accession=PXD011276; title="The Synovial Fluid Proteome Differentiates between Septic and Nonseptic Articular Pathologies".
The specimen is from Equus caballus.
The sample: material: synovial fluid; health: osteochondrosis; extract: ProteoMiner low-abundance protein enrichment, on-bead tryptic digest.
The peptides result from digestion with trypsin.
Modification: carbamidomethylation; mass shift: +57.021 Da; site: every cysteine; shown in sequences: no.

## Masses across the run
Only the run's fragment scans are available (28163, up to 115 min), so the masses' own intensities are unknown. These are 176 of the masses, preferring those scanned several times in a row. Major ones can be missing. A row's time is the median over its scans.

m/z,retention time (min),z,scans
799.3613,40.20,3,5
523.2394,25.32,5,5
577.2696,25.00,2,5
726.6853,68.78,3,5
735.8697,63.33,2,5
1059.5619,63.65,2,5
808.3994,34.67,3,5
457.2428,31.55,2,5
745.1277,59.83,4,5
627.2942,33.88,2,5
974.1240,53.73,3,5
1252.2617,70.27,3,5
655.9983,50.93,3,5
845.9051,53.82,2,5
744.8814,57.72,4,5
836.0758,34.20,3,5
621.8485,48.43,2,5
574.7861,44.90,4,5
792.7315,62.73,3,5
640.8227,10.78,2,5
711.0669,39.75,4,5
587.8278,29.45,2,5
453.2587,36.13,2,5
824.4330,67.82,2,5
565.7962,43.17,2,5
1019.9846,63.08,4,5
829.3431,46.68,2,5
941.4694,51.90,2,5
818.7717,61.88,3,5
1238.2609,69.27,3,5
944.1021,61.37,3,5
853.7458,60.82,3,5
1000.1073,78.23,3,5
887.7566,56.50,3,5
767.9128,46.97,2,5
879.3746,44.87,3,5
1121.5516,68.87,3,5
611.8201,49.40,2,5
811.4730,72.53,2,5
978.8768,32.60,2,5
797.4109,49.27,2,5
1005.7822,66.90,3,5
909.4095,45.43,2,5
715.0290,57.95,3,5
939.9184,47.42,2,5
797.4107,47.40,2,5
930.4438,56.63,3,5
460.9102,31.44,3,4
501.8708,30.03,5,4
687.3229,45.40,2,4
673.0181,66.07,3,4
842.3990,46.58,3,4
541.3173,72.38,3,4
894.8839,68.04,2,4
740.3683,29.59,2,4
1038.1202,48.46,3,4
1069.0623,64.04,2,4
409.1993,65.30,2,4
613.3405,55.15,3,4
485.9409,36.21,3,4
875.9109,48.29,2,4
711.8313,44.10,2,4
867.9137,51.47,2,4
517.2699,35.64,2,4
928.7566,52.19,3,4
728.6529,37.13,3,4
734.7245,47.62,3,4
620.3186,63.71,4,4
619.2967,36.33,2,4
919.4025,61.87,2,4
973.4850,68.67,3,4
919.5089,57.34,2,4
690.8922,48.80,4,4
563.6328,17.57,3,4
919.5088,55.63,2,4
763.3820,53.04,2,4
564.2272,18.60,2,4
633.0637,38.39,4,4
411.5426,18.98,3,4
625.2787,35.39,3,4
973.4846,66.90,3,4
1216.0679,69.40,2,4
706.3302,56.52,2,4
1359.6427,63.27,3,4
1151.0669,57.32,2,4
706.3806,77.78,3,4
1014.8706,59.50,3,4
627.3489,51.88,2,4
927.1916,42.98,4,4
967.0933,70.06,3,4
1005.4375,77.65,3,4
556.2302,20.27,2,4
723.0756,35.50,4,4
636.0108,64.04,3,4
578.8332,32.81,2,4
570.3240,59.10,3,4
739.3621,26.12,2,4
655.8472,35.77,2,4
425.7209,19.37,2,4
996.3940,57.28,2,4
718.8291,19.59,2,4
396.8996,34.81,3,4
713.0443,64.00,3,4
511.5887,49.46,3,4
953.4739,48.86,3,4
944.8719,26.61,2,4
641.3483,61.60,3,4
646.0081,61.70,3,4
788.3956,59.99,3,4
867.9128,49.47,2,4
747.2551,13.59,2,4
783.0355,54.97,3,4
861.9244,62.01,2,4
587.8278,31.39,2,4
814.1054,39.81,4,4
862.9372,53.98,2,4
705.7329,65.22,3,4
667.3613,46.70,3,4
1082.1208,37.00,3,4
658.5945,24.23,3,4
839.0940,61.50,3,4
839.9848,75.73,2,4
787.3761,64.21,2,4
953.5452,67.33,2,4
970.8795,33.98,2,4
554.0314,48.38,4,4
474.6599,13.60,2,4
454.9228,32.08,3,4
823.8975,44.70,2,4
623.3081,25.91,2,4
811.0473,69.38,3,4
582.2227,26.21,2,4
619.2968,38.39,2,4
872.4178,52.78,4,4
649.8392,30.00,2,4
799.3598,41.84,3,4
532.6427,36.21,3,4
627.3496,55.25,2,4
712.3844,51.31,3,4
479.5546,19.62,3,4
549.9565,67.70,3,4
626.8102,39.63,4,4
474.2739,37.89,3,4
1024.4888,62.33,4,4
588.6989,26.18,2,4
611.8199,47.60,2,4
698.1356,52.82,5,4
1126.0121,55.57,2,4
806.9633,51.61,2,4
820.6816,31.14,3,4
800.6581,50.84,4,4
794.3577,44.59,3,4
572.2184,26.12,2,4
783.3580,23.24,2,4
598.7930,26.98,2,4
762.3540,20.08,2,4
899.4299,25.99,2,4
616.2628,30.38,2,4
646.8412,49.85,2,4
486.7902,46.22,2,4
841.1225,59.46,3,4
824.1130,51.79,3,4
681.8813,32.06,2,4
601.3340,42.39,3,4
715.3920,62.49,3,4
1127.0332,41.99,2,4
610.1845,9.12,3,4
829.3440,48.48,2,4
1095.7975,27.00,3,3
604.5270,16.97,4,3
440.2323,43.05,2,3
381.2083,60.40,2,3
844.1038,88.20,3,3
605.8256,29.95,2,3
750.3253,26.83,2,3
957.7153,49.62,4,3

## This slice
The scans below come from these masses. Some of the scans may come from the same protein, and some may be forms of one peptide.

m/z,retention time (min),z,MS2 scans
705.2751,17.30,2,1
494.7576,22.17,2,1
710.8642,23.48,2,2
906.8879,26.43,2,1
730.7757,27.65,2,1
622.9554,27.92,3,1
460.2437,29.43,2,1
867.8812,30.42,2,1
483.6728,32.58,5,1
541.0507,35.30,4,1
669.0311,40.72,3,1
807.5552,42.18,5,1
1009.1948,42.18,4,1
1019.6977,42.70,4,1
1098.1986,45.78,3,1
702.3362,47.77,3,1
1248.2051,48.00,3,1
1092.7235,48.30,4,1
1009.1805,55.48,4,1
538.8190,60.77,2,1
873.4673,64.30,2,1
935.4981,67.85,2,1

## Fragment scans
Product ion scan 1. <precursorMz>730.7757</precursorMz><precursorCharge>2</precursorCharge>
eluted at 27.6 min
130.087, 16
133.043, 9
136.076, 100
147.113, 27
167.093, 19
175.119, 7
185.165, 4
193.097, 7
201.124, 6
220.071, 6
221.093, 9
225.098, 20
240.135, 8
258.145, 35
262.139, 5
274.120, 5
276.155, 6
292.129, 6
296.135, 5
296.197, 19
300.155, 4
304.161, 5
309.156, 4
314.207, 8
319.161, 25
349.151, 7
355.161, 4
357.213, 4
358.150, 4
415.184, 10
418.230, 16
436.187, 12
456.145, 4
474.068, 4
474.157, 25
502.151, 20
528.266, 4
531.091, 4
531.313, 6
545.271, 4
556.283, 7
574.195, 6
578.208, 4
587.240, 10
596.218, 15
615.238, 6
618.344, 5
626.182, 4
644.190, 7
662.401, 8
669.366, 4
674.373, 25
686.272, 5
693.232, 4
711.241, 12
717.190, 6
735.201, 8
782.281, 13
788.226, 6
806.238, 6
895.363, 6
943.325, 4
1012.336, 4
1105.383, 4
Proposed peptides: none found

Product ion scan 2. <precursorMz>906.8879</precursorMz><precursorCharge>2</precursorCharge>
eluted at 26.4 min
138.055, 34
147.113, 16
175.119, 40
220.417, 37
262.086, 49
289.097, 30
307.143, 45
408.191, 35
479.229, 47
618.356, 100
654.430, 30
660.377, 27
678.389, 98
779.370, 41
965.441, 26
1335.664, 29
Proposed peptides:
1) TCQENSQWSGGVATCK - 90%
Annotation: 147.113 y1, 307.143 y2, 408.191 y3, 479.229 y4, 779.370 y8, 262.086 b2

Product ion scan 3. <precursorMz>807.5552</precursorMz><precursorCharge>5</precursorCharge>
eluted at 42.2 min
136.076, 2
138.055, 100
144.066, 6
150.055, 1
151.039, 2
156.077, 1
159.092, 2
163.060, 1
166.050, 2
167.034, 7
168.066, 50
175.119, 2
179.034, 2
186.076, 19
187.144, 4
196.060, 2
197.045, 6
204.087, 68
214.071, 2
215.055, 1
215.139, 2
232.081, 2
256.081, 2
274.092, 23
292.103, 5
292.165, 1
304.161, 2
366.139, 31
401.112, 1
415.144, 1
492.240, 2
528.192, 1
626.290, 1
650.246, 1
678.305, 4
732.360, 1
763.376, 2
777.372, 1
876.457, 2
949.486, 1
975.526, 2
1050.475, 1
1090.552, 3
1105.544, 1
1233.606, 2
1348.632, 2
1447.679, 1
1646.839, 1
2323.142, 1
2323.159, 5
Proposed peptides: no peptide assigned

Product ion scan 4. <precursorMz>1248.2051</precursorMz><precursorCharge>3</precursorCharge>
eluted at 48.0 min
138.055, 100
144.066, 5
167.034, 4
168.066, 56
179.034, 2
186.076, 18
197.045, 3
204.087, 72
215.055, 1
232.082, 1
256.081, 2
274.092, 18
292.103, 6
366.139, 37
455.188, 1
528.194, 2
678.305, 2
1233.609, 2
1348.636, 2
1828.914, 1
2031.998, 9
Proposed peptides: no reliable match

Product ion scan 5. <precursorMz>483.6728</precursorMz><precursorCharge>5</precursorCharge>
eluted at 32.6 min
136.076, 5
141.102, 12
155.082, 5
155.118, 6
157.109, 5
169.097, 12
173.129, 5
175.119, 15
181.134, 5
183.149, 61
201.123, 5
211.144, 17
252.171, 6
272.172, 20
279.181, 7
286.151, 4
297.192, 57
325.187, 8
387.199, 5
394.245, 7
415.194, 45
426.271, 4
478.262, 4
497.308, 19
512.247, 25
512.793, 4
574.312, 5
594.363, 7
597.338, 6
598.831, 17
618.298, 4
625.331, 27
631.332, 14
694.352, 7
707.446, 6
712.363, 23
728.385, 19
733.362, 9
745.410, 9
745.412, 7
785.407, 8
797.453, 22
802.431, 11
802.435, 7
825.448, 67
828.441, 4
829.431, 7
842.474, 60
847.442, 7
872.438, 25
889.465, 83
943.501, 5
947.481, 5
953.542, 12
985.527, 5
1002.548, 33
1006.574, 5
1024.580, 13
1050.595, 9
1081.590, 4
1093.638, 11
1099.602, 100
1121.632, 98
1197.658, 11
Proposed peptides:
1) REEPLSLKPAPPPISGPGYRPR - 99%
Annotation: 175.119 y1, 272.172 y2, 745.410 y6, 802.431 y7, 889.465 y8, 1002.548 y9, 1099.602 y10, 598.831 y11²⁺, 597.338 y17³⁺, 286.151 b2, 415.194 b3, 512.247 b4, 625.331 b5, 712.363 b6, 825.448 b7, 953.542 b8, 1050.595 b9, 1121.632 b10, 157.109 y1-H2O, 574.312 y4-NH3, 631.332 y5-NH3, 728.385 y6-NH3, 785.407 y7-NH3, 872.438 y8-NH3, 985.527 y9-NH3, 1081.590 y10-H2O, 694.352 b6-H2O, 387.199 a3, 797.453 a7, 1093.638 a10, 141.102 internal-PA-CO, 155.082 internal-GP, 169.097 internal-PA, 173.129 internal-LS-CO, 183.149 internal-PL-CO, 201.123 internal-LS, 211.144 internal-PL, 297.192 internal-KPA, 394.245 internal-KPAP, 426.271 internal-SLKP, 136.076 immonium Y

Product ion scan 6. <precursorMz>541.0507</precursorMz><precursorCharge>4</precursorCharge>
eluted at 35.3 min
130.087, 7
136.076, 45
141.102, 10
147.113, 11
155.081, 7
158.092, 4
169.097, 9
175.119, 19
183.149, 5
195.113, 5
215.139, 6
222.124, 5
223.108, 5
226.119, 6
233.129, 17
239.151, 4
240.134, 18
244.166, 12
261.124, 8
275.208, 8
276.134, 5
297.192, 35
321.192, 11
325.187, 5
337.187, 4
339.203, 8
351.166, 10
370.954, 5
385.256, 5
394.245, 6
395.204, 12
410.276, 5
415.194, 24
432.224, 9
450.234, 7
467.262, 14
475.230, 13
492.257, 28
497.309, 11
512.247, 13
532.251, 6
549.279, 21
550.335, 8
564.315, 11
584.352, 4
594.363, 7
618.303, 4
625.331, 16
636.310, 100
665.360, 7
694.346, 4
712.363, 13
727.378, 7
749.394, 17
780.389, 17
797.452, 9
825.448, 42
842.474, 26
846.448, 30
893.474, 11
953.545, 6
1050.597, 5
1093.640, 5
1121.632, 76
Relative to scan 5, the neutral mass is about 253.15 Da lighter. The peaks in common include that scan's b4, b5, b6, b7, b8, b9, b10 and y1. Moved by the same mass: that scan's y6 to 492.257 (y4 here), y7 to 549.279 (y5 here), y8 to 636.310 (y6 here), y9 to 749.394 (y7 here), y10 to 846.448 (y8 here).
Proposed peptides:
1) REEPLSLKPAPPPISGPGYR - 99%
Annotation: 175.119 y1, 395.204 y3, 492.257 y4, 549.279 y5, 636.310 y6, 749.394 y7, 846.448 y8, 415.194 b3, 512.247 b4, 625.331 b5, 712.363 b6, 825.448 b7, 953.545 b8, 1050.597 b9, 1121.632 b10, 158.092 y1-NH3, 475.230 y4-NH3, 532.251 y5-NH3, 618.303 y6-H2O, 694.346 b6-H2O, 797.452 a7, 1093.640 a10, 141.102 internal-PA-CO, 155.081 internal-GP, 169.097 internal-PA, 195.113 internal-PP, 297.192 internal-KPA, 394.245 internal-KPAP, 410.276 internal-LKPA, 136.076 immonium Y

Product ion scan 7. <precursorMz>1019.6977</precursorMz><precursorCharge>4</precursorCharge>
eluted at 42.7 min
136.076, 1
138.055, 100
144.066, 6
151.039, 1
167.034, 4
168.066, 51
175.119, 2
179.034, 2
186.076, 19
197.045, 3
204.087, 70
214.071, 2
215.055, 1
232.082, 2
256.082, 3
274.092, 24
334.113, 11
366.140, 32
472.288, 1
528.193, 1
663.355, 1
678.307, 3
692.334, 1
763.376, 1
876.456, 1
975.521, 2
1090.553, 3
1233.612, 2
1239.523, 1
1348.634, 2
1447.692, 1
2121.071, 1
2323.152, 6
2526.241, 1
Proposed peptides:
1) YKGTAGNALVDGASQLVGENR, glycosylated (about 1956 Da of glycan, composition uncertain) - 90%
Annotation: 175.119 y1, 692.334 b7, 763.376 b8, 876.456 b9, 975.521 b10, 1090.553 b11, 138.055 HexNAc fragment, 144.066 HexNAc fragment, 168.066 HexNAc-2H2O, 186.076 HexNAc-H2O, 204.087 HexNAc, 366.140 HexHexNAc, 528.193 Hex2HexNAc, 2323.152 Y1, 2526.241 Y2, 136.076 immonium Y

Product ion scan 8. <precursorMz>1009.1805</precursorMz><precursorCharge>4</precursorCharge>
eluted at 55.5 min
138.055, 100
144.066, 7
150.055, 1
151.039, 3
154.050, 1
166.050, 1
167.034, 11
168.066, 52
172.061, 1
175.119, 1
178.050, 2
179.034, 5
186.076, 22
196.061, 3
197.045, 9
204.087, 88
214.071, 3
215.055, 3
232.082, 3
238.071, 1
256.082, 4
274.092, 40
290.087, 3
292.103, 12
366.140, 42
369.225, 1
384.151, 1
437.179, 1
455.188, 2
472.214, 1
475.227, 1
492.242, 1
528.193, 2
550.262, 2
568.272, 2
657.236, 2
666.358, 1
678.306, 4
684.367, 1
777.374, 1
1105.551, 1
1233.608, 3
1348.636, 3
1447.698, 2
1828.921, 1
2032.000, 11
Proposed peptides:
1) GTAGNALVDGASQLVGEN(HexNAc4Hex5NeuAc2)R - 90%
Annotation: 175.119 y1, 475.227 y4, 472.214 b6, 684.367 b8, 384.151 b5-NH3, 455.188 b6-NH3, 568.272 b7-NH3, 666.358 b8-H2O, 138.055 HexNAc fragment, 144.066 HexNAc fragment, 168.066 HexNAc-2H2O, 186.076 HexNAc-H2O, 204.087 HexNAc, 274.092 NeuAc-H2O, 292.103 NeuAc, 366.140 HexHexNAc, 528.193 Hex2HexNAc, 657.236 HexHexNAcNeuAc, 1828.921 Y0, 2032.000 Y1

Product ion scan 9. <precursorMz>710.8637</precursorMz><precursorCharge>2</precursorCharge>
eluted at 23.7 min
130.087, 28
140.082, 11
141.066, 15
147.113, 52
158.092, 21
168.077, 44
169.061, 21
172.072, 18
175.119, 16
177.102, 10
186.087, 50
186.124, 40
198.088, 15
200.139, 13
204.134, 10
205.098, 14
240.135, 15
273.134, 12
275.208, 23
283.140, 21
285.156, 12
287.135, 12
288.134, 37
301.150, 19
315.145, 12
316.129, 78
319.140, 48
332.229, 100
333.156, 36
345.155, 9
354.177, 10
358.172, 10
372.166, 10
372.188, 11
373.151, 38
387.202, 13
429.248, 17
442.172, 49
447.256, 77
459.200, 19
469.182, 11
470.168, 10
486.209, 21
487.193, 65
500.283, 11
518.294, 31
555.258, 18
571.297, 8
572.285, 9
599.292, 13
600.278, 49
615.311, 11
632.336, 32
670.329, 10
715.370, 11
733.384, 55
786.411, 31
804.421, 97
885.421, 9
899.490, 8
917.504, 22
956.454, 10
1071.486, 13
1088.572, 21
Proposed peptides:
1) QGFGNIATNADGKK - 99%
Annotation: 147.113 y1, 275.208 y2, 332.229 y3, 447.256 y4, 518.294 y5, 632.336 y6, 733.384 y7, 804.421 y8, 917.504 y9, 1088.572 y11, 186.087 b2, 333.156 b3, 130.087 y1-NH3, 429.248 y4-H2O, 500.283 y5-H2O, 615.311 y6-NH3, 715.370 y7-H2O, 786.411 y8-H2O, 899.490 y9-H2O, 168.077 b2-H2O, 169.061 b2-NH3, 315.145 b3-H2O, 316.129 b3-NH3, 372.166 b4-H2O, 373.151 b4-NH3, 486.209 b5-H2O, 487.193 b5-NH3, 599.292 b6-H2O, 600.278 b6-NH3, 670.329 b7-H2O, 885.421 b9-H2O, 956.454 b10-H2O, 1071.486 b11-H2O, 158.092 a2, 172.072 internal-GN, 177.102 internal-GF-CO, 186.124 internal-GK, 205.098 internal-GF, 285.156 internal-GNI, 287.135 internal-ATN, 301.150 internal-DGK, 319.140 internal-FGN, 358.172 internal-ATNA, 372.188 internal-ADGK

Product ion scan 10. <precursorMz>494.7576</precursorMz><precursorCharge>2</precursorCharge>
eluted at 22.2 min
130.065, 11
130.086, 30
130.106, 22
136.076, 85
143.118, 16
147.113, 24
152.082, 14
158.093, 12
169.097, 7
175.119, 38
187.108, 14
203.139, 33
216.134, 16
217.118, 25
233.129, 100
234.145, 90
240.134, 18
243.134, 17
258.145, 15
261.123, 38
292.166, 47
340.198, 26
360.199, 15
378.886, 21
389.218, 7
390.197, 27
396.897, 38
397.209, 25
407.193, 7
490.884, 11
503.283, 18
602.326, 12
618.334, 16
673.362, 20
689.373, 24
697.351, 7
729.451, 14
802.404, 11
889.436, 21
Proposed peptides:
1) VSEAELANR - 99%
Annotation: 175.119 y1, 360.199 y3, 602.326 y5, 673.362 y6, 802.404 y7, 889.436 y8, 187.108 b2, 158.093 y1-NH3, 169.097 b2-H2O

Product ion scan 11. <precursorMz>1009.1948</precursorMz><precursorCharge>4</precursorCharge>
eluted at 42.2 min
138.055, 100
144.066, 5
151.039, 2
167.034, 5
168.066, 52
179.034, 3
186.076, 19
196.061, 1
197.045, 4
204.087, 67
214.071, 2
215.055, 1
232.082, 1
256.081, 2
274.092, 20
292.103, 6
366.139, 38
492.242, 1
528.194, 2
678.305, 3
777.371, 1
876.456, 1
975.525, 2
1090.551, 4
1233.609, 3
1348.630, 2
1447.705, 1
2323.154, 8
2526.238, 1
Proposed peptides: none found

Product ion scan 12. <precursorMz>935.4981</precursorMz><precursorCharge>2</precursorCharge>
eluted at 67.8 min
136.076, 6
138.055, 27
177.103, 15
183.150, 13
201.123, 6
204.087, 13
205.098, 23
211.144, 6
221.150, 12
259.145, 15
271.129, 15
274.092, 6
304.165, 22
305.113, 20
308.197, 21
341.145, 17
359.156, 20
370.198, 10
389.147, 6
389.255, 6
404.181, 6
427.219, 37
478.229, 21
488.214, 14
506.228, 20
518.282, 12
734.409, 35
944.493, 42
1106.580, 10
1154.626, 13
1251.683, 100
Proposed peptides:
1) SDVGFLPPLPTLDLEEK - 90%
Annotation: 518.282 y4, 944.493 y8, 1154.626 y10, 1251.683 y11, 359.156 b4, 506.228 b5, 341.145 b4-H2O, 488.214 b5-H2O, 1106.580 b11-H2O, 478.229 a5, 177.103 internal-GF-CO, 183.150 internal-LP-CO, 205.098 internal-GF, 211.144 internal-LP, 304.165 internal-VGF, 308.197 internal-LPP, 427.219 internal-PTLD

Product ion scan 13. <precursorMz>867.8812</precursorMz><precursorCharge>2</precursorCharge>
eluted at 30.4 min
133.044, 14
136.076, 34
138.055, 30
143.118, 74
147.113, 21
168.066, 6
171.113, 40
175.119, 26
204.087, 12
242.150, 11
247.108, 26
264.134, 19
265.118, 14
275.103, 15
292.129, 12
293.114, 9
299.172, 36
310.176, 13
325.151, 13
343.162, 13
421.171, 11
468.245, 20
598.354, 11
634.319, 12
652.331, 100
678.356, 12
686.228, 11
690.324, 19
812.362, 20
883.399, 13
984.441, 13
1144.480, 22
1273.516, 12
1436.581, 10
Proposed peptides:
1) GLQYECTACPSGTYK - 99%
Annotation: 147.113 y1, 310.176 y2, 468.245 y4, 652.331 y6, 812.362 y7, 883.399 y8, 984.441 y9, 1144.480 y10, 1273.516 y11, 1436.581 y12, 171.113 b2, 299.172 b3, 634.319 y6-H2O, 143.118 a2, 242.150 internal-LQ, 247.108 internal-TY-H2O, 264.134 internal-QY-CO, 265.118 internal-TY, 275.103 internal-YE-H2O, 292.129 internal-QY, 293.114 internal-YE, 343.162 internal-PSGT, 421.171 internal-QYE, 133.044 immonium C(cam), 136.076 immonium Y

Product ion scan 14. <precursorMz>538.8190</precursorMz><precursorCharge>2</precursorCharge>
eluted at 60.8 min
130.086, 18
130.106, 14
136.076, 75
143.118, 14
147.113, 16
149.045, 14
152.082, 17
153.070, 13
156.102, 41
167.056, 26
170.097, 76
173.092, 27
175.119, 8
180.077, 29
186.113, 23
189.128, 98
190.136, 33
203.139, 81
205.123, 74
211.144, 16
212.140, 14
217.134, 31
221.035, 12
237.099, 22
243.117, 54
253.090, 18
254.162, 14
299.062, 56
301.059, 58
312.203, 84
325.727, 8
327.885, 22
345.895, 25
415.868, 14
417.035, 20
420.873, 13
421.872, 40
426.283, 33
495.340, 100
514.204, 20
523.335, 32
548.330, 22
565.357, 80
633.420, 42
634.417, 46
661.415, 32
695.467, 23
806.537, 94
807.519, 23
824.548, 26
Proposed peptides: no peptide assigned

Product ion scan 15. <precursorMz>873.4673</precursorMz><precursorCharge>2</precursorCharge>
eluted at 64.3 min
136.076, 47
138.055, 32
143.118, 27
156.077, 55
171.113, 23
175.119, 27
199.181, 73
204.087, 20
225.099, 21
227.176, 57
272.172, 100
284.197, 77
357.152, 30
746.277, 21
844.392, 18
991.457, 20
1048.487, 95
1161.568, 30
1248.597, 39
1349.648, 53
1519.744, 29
Proposed peptides:
1) LLGLTSIGFQWEEPR - 99%
Annotation: 175.119 y1, 272.172 y2, 844.392 y6, 991.457 y7, 1048.487 y8, 1161.568 y9, 1248.597 y10, 1349.648 y11, 1519.744 y13, 227.176 b2, 284.197 b3, 199.181 a2, 143.118 internal-LG-CO, 171.113 internal-LG

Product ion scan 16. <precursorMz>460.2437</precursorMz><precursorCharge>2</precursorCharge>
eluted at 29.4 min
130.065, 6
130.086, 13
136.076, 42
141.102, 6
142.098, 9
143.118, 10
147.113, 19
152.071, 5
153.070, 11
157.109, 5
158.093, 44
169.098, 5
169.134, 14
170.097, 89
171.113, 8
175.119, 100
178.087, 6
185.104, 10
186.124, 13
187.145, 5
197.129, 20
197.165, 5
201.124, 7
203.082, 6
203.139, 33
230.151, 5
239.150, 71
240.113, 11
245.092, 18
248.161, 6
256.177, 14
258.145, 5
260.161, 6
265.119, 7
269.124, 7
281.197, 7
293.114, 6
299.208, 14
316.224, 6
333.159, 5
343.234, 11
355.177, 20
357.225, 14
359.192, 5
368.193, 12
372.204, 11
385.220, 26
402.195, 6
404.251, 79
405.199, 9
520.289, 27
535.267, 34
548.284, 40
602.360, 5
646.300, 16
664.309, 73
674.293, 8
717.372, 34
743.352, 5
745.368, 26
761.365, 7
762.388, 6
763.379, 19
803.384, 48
Proposed peptides:
1) RVESLCR - 95%
Annotation: 175.119 y1, 535.267 y4, 664.309 y5, 763.379 y6, 256.177 b2, 385.220 b3, 745.368 b6, 157.109 y1-H2O, 158.093 y1-NH3, 646.300 y5-H2O, 239.150 b2-NH3, 368.193 b3-NH3, 357.225 a3, 717.372 a6

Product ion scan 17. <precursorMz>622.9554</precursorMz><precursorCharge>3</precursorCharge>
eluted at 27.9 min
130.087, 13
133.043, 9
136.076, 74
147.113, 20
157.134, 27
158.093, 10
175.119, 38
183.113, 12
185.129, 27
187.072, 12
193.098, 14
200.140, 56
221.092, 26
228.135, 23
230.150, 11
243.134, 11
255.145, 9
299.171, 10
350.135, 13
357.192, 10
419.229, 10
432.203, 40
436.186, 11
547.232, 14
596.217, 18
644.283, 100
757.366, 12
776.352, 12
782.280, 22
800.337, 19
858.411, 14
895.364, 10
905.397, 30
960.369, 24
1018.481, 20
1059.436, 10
Proposed peptides:
1) YKGQCSGEVTLPDCPR - 90%
Annotation: 175.119 y1, 432.203 y3, 547.232 y4, 644.283 y5, 757.366 y6, 858.411 y7, 158.093 y1-NH3, 255.145 y2-NH3, 133.043 immonium C(cam), 136.076 immonium Y

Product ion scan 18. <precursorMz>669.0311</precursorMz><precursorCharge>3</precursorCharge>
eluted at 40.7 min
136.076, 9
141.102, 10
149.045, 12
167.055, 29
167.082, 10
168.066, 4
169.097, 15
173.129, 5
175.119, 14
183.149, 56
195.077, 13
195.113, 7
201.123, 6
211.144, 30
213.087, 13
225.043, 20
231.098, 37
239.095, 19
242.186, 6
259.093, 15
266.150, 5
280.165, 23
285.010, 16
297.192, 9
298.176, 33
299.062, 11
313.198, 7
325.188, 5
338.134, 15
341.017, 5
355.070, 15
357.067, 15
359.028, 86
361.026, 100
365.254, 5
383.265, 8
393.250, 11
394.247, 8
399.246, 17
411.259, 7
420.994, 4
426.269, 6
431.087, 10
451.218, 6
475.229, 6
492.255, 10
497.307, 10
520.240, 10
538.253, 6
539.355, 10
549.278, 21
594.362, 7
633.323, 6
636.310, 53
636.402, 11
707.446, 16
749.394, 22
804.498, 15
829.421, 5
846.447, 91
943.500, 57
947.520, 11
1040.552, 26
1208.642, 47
Relative to scan 6, the neutral mass is about 156.10 Da lighter. Shared peaks include that scan's y1, y4, y5, y6, y7 and y8. Shifted by that mass: that scan's b3 to 259.093 (b2 here).
Proposed peptides:
1) EEPLSLKPAPPPISGPGYR - 99%
Annotation: 175.119 y1, 492.255 y4, 549.278 y5, 636.310 y6, 749.394 y7, 846.447 y8, 943.500 y9, 1040.552 y10, 1208.642 y12, 259.093 b2, 475.229 y4-NH3, 829.421 y8-NH3, 338.134 b3-H2O, 451.218 b4-H2O, 538.253 b5-H2O, 947.520 b9-H2O, 231.098 a2, 266.150 internal-PAP, 280.165 internal-PLS-H2O, 297.192 internal-KPA, 298.176 internal-PLS, 394.247 internal-KPAP, 411.259 internal-PLSL, 426.269 internal-SLKP, 539.355 internal-PLSLK, 136.076 immonium Y

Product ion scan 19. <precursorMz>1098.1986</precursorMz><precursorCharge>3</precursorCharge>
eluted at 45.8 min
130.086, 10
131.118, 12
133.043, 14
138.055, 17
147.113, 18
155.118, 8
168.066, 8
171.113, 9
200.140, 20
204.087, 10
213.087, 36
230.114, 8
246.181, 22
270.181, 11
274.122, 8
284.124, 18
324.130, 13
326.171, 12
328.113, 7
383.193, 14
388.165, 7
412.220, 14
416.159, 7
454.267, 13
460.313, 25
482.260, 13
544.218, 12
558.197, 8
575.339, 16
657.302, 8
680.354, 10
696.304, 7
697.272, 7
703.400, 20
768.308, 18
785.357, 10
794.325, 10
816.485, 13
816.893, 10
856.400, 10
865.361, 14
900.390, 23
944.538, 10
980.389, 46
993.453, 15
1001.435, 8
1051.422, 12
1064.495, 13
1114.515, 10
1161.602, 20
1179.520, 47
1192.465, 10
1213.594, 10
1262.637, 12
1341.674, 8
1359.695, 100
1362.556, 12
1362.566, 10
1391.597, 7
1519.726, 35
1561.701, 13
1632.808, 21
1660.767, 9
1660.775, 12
Proposed peptides:
1) KAPDAGGCVHADPDLGVLCPTGCQLQDTLVK - 99%
Annotation: 147.113 y1, 246.181 y2, 460.313 y4, 575.339 y5, 703.400 y6, 816.485 y7, 944.538 y8, 1161.602 y10, 1262.637 y11, 1359.695 y12, 680.354 y12²⁺, 1519.726 y13, 1632.808 y14, 200.140 b2, 412.220 b4, 856.400 b9, 993.453 b10, 1064.495 b11, 1179.520 b12, 1391.597 b14, 696.304 b14²⁺, 1561.701 b16, 1660.775 b17, 130.086 y1-NH3, 1341.674 y12-H2O, 171.113 internal-LG, 213.087 internal-PD, 270.181 internal-LGV, 274.122 internal-LC, 284.124 internal-APD, 324.130 internal-HAD, 326.171 internal-PDL, 328.113 internal-DPD, 383.193 internal-PDLG, 416.159 internal-CPTG, 482.260 internal-PDLGV, 544.218 internal-PTGCQ, 558.197 internal-PDAGGC, 657.302 internal-PTGCQL, 133.043 immonium C(cam)

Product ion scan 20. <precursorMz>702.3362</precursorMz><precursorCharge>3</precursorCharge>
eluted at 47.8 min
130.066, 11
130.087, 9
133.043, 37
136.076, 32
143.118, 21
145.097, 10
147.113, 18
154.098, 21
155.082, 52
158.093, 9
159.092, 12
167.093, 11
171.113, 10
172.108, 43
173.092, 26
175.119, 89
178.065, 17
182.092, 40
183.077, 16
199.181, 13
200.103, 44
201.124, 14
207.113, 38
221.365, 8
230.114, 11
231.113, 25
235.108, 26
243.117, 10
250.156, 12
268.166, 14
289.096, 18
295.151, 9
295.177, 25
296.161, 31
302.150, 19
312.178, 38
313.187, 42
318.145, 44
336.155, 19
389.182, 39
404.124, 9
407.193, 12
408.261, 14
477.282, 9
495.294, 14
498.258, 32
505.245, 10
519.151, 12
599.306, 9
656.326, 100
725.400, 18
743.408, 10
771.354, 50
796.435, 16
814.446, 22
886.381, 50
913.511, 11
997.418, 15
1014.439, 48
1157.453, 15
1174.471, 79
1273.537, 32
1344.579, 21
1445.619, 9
Proposed peptides:
1) QALLSFTAVCQDDGTWHR - 99%
Annotation: 175.119 y1, 312.178 y2, 498.258 y3, 599.306 y4, 656.326 y5, 771.354 y6, 886.381 y7, 1014.439 y8, 1174.471 y9, 1273.537 y10, 1344.579 y11, 1445.619 y12, 200.103 b2, 313.187 b3, 158.093 y1-NH3, 295.151 y2-NH3, 997.418 y8-NH3, 1157.453 y9-NH3, 182.092 b2-H2O, 183.077 b2-NH3, 295.177 b3-H2O, 296.161 b3-NH3, 408.261 b4-H2O, 495.294 b5-H2O, 743.408 b7-H2O, 814.446 b8-H2O, 913.511 b9-H2O, 172.108 a2, 143.118 internal-AV-CO, 145.097 internal-TA-CO, 155.082 internal-TA-H2O, 171.113 internal-AV, 173.092 internal-TA, 201.124 internal-LS, 207.113 internal-SF-CO, 235.108 internal-SF, 289.096 internal-CQ, 318.145 internal-SFT-H2O, 336.155 internal-SFT, 404.124 internal-CQD, 407.193 internal-SFTA, 519.151 internal-CQDD, 133.043 immonium C(cam), 159.092 immonium W

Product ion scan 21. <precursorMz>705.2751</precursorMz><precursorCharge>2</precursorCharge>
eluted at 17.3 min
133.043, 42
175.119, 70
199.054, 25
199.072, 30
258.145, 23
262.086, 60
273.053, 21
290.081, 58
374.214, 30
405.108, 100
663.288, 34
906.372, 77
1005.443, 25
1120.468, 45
Proposed peptides:
1) CEDVNECEAQR - 99%
Annotation: 175.119 y1, 374.214 y3, 663.288 y5, 906.372 y7, 1005.443 y8, 1120.468 y9, 290.081 b2, 405.108 b3, 133.043 a1, 262.086 a2

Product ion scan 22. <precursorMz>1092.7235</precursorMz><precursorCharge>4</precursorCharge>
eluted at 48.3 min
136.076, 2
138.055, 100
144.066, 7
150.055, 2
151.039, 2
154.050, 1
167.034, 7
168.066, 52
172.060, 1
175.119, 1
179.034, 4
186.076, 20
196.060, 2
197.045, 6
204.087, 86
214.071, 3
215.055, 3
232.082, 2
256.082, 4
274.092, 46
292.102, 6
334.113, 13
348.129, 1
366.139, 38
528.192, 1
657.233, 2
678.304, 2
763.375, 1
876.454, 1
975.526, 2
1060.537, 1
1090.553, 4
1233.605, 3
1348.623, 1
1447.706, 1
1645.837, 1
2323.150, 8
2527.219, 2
Proposed peptides:
1) YKGTAGNALVDGASQLVGEN(HexNAc5Hex4NeuAc2)R isolated at M+2 - 90%
Annotation: 175.119 y1, 763.375 b8, 876.454 b9, 975.526 b10, 1090.553 b11, 138.055 HexNAc fragment, 144.066 HexNAc fragment, 168.066 HexNAc-2H2O, 186.076 HexNAc-H2O, 204.087 HexNAc, 274.092 NeuAc-H2O, 292.102 NeuAc, 366.139 HexHexNAc, 528.192 Hex2HexNAc, 657.233 HexHexNAcNeuAc, 1060.537 Y0²⁺, 2323.150 Y1, 136.076 immonium Y

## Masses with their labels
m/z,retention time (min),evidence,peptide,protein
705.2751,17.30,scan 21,CEDVNECEAQR,FBLN2
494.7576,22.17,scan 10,VSEAELANR,FBLN2
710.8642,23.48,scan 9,QGFGNIATNADGKK,FGB
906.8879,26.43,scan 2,TCQENSQWSGGVATCK,SVEP1
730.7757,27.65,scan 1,unknown,-
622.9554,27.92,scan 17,YKGQCSGEVTLPDCPR,AFM
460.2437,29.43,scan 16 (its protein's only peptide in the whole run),RVESLCR,ZNF16 (rests on one peptide)
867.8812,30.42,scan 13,GLQYECTACPSGTYK,SVEP1
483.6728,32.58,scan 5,REEPLSLKPAPPPISGPGYRPR,FGB
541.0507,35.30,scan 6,REEPLSLKPAPPPISGPGYR,FGB
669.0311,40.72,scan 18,EEPLSLKPAPPPISGPGYR,FGB
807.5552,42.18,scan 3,unknown,-
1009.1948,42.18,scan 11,unknown,-
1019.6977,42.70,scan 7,"YKGTAGNALVDGASQLVGENR with an N-glycan of about 1956 Da, composition not settled",FGB
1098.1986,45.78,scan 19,KAPDAGGCVHADPDLGVLCPTGCQLQDTLVK,FGB
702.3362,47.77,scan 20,QALLSFTAVCQDDGTWHR,C1R
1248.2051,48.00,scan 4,unknown,-
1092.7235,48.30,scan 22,YKGTAGNALVDGASQLVGEN(HexNAc5Hex4NeuAc2)R isolated at M+2,FGB
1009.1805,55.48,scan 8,GTAGNALVDGASQLVGEN(HexNAc4Hex5NeuAc2)R,FGB
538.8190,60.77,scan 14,unknown,-
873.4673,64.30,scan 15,LLGLTSIGFQWEEPR,Jacalin-type lectin domain-containing protein (A0A3Q2I8J7)
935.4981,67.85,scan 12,SDVGFLPPLPTLDLEEK,AFM

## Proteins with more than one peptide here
- Scans 2 and 13: 2 peptides of Sushi, von Willebrand factor type A, EGF and pentraxin domain-containing protein 1 (SVEP1, F6YUK8). These scans cover residues 315-329 and 3279-3294 of its 3570 residues.
- Scans 5, 6, 7, 8, 9, 18, 19 and 22: 7 peptides of Fibrinogen beta chain (FGB, F6PH38). These scans cover residues 57-78, 92-122, 305-318 and 379-399 of its 495 residues.
- Scans 10 and 21: 2 peptides of Fibulin-2 (FBLN2, F6YCN2). These scans cover residues 576-584 and 987-997 of its 1230 residues.
- Scans 12 and 17: 2 peptides of Afamin (AFM, F7B3I5). These scans cover residues 73-88 and 131-147 of its 604 residues.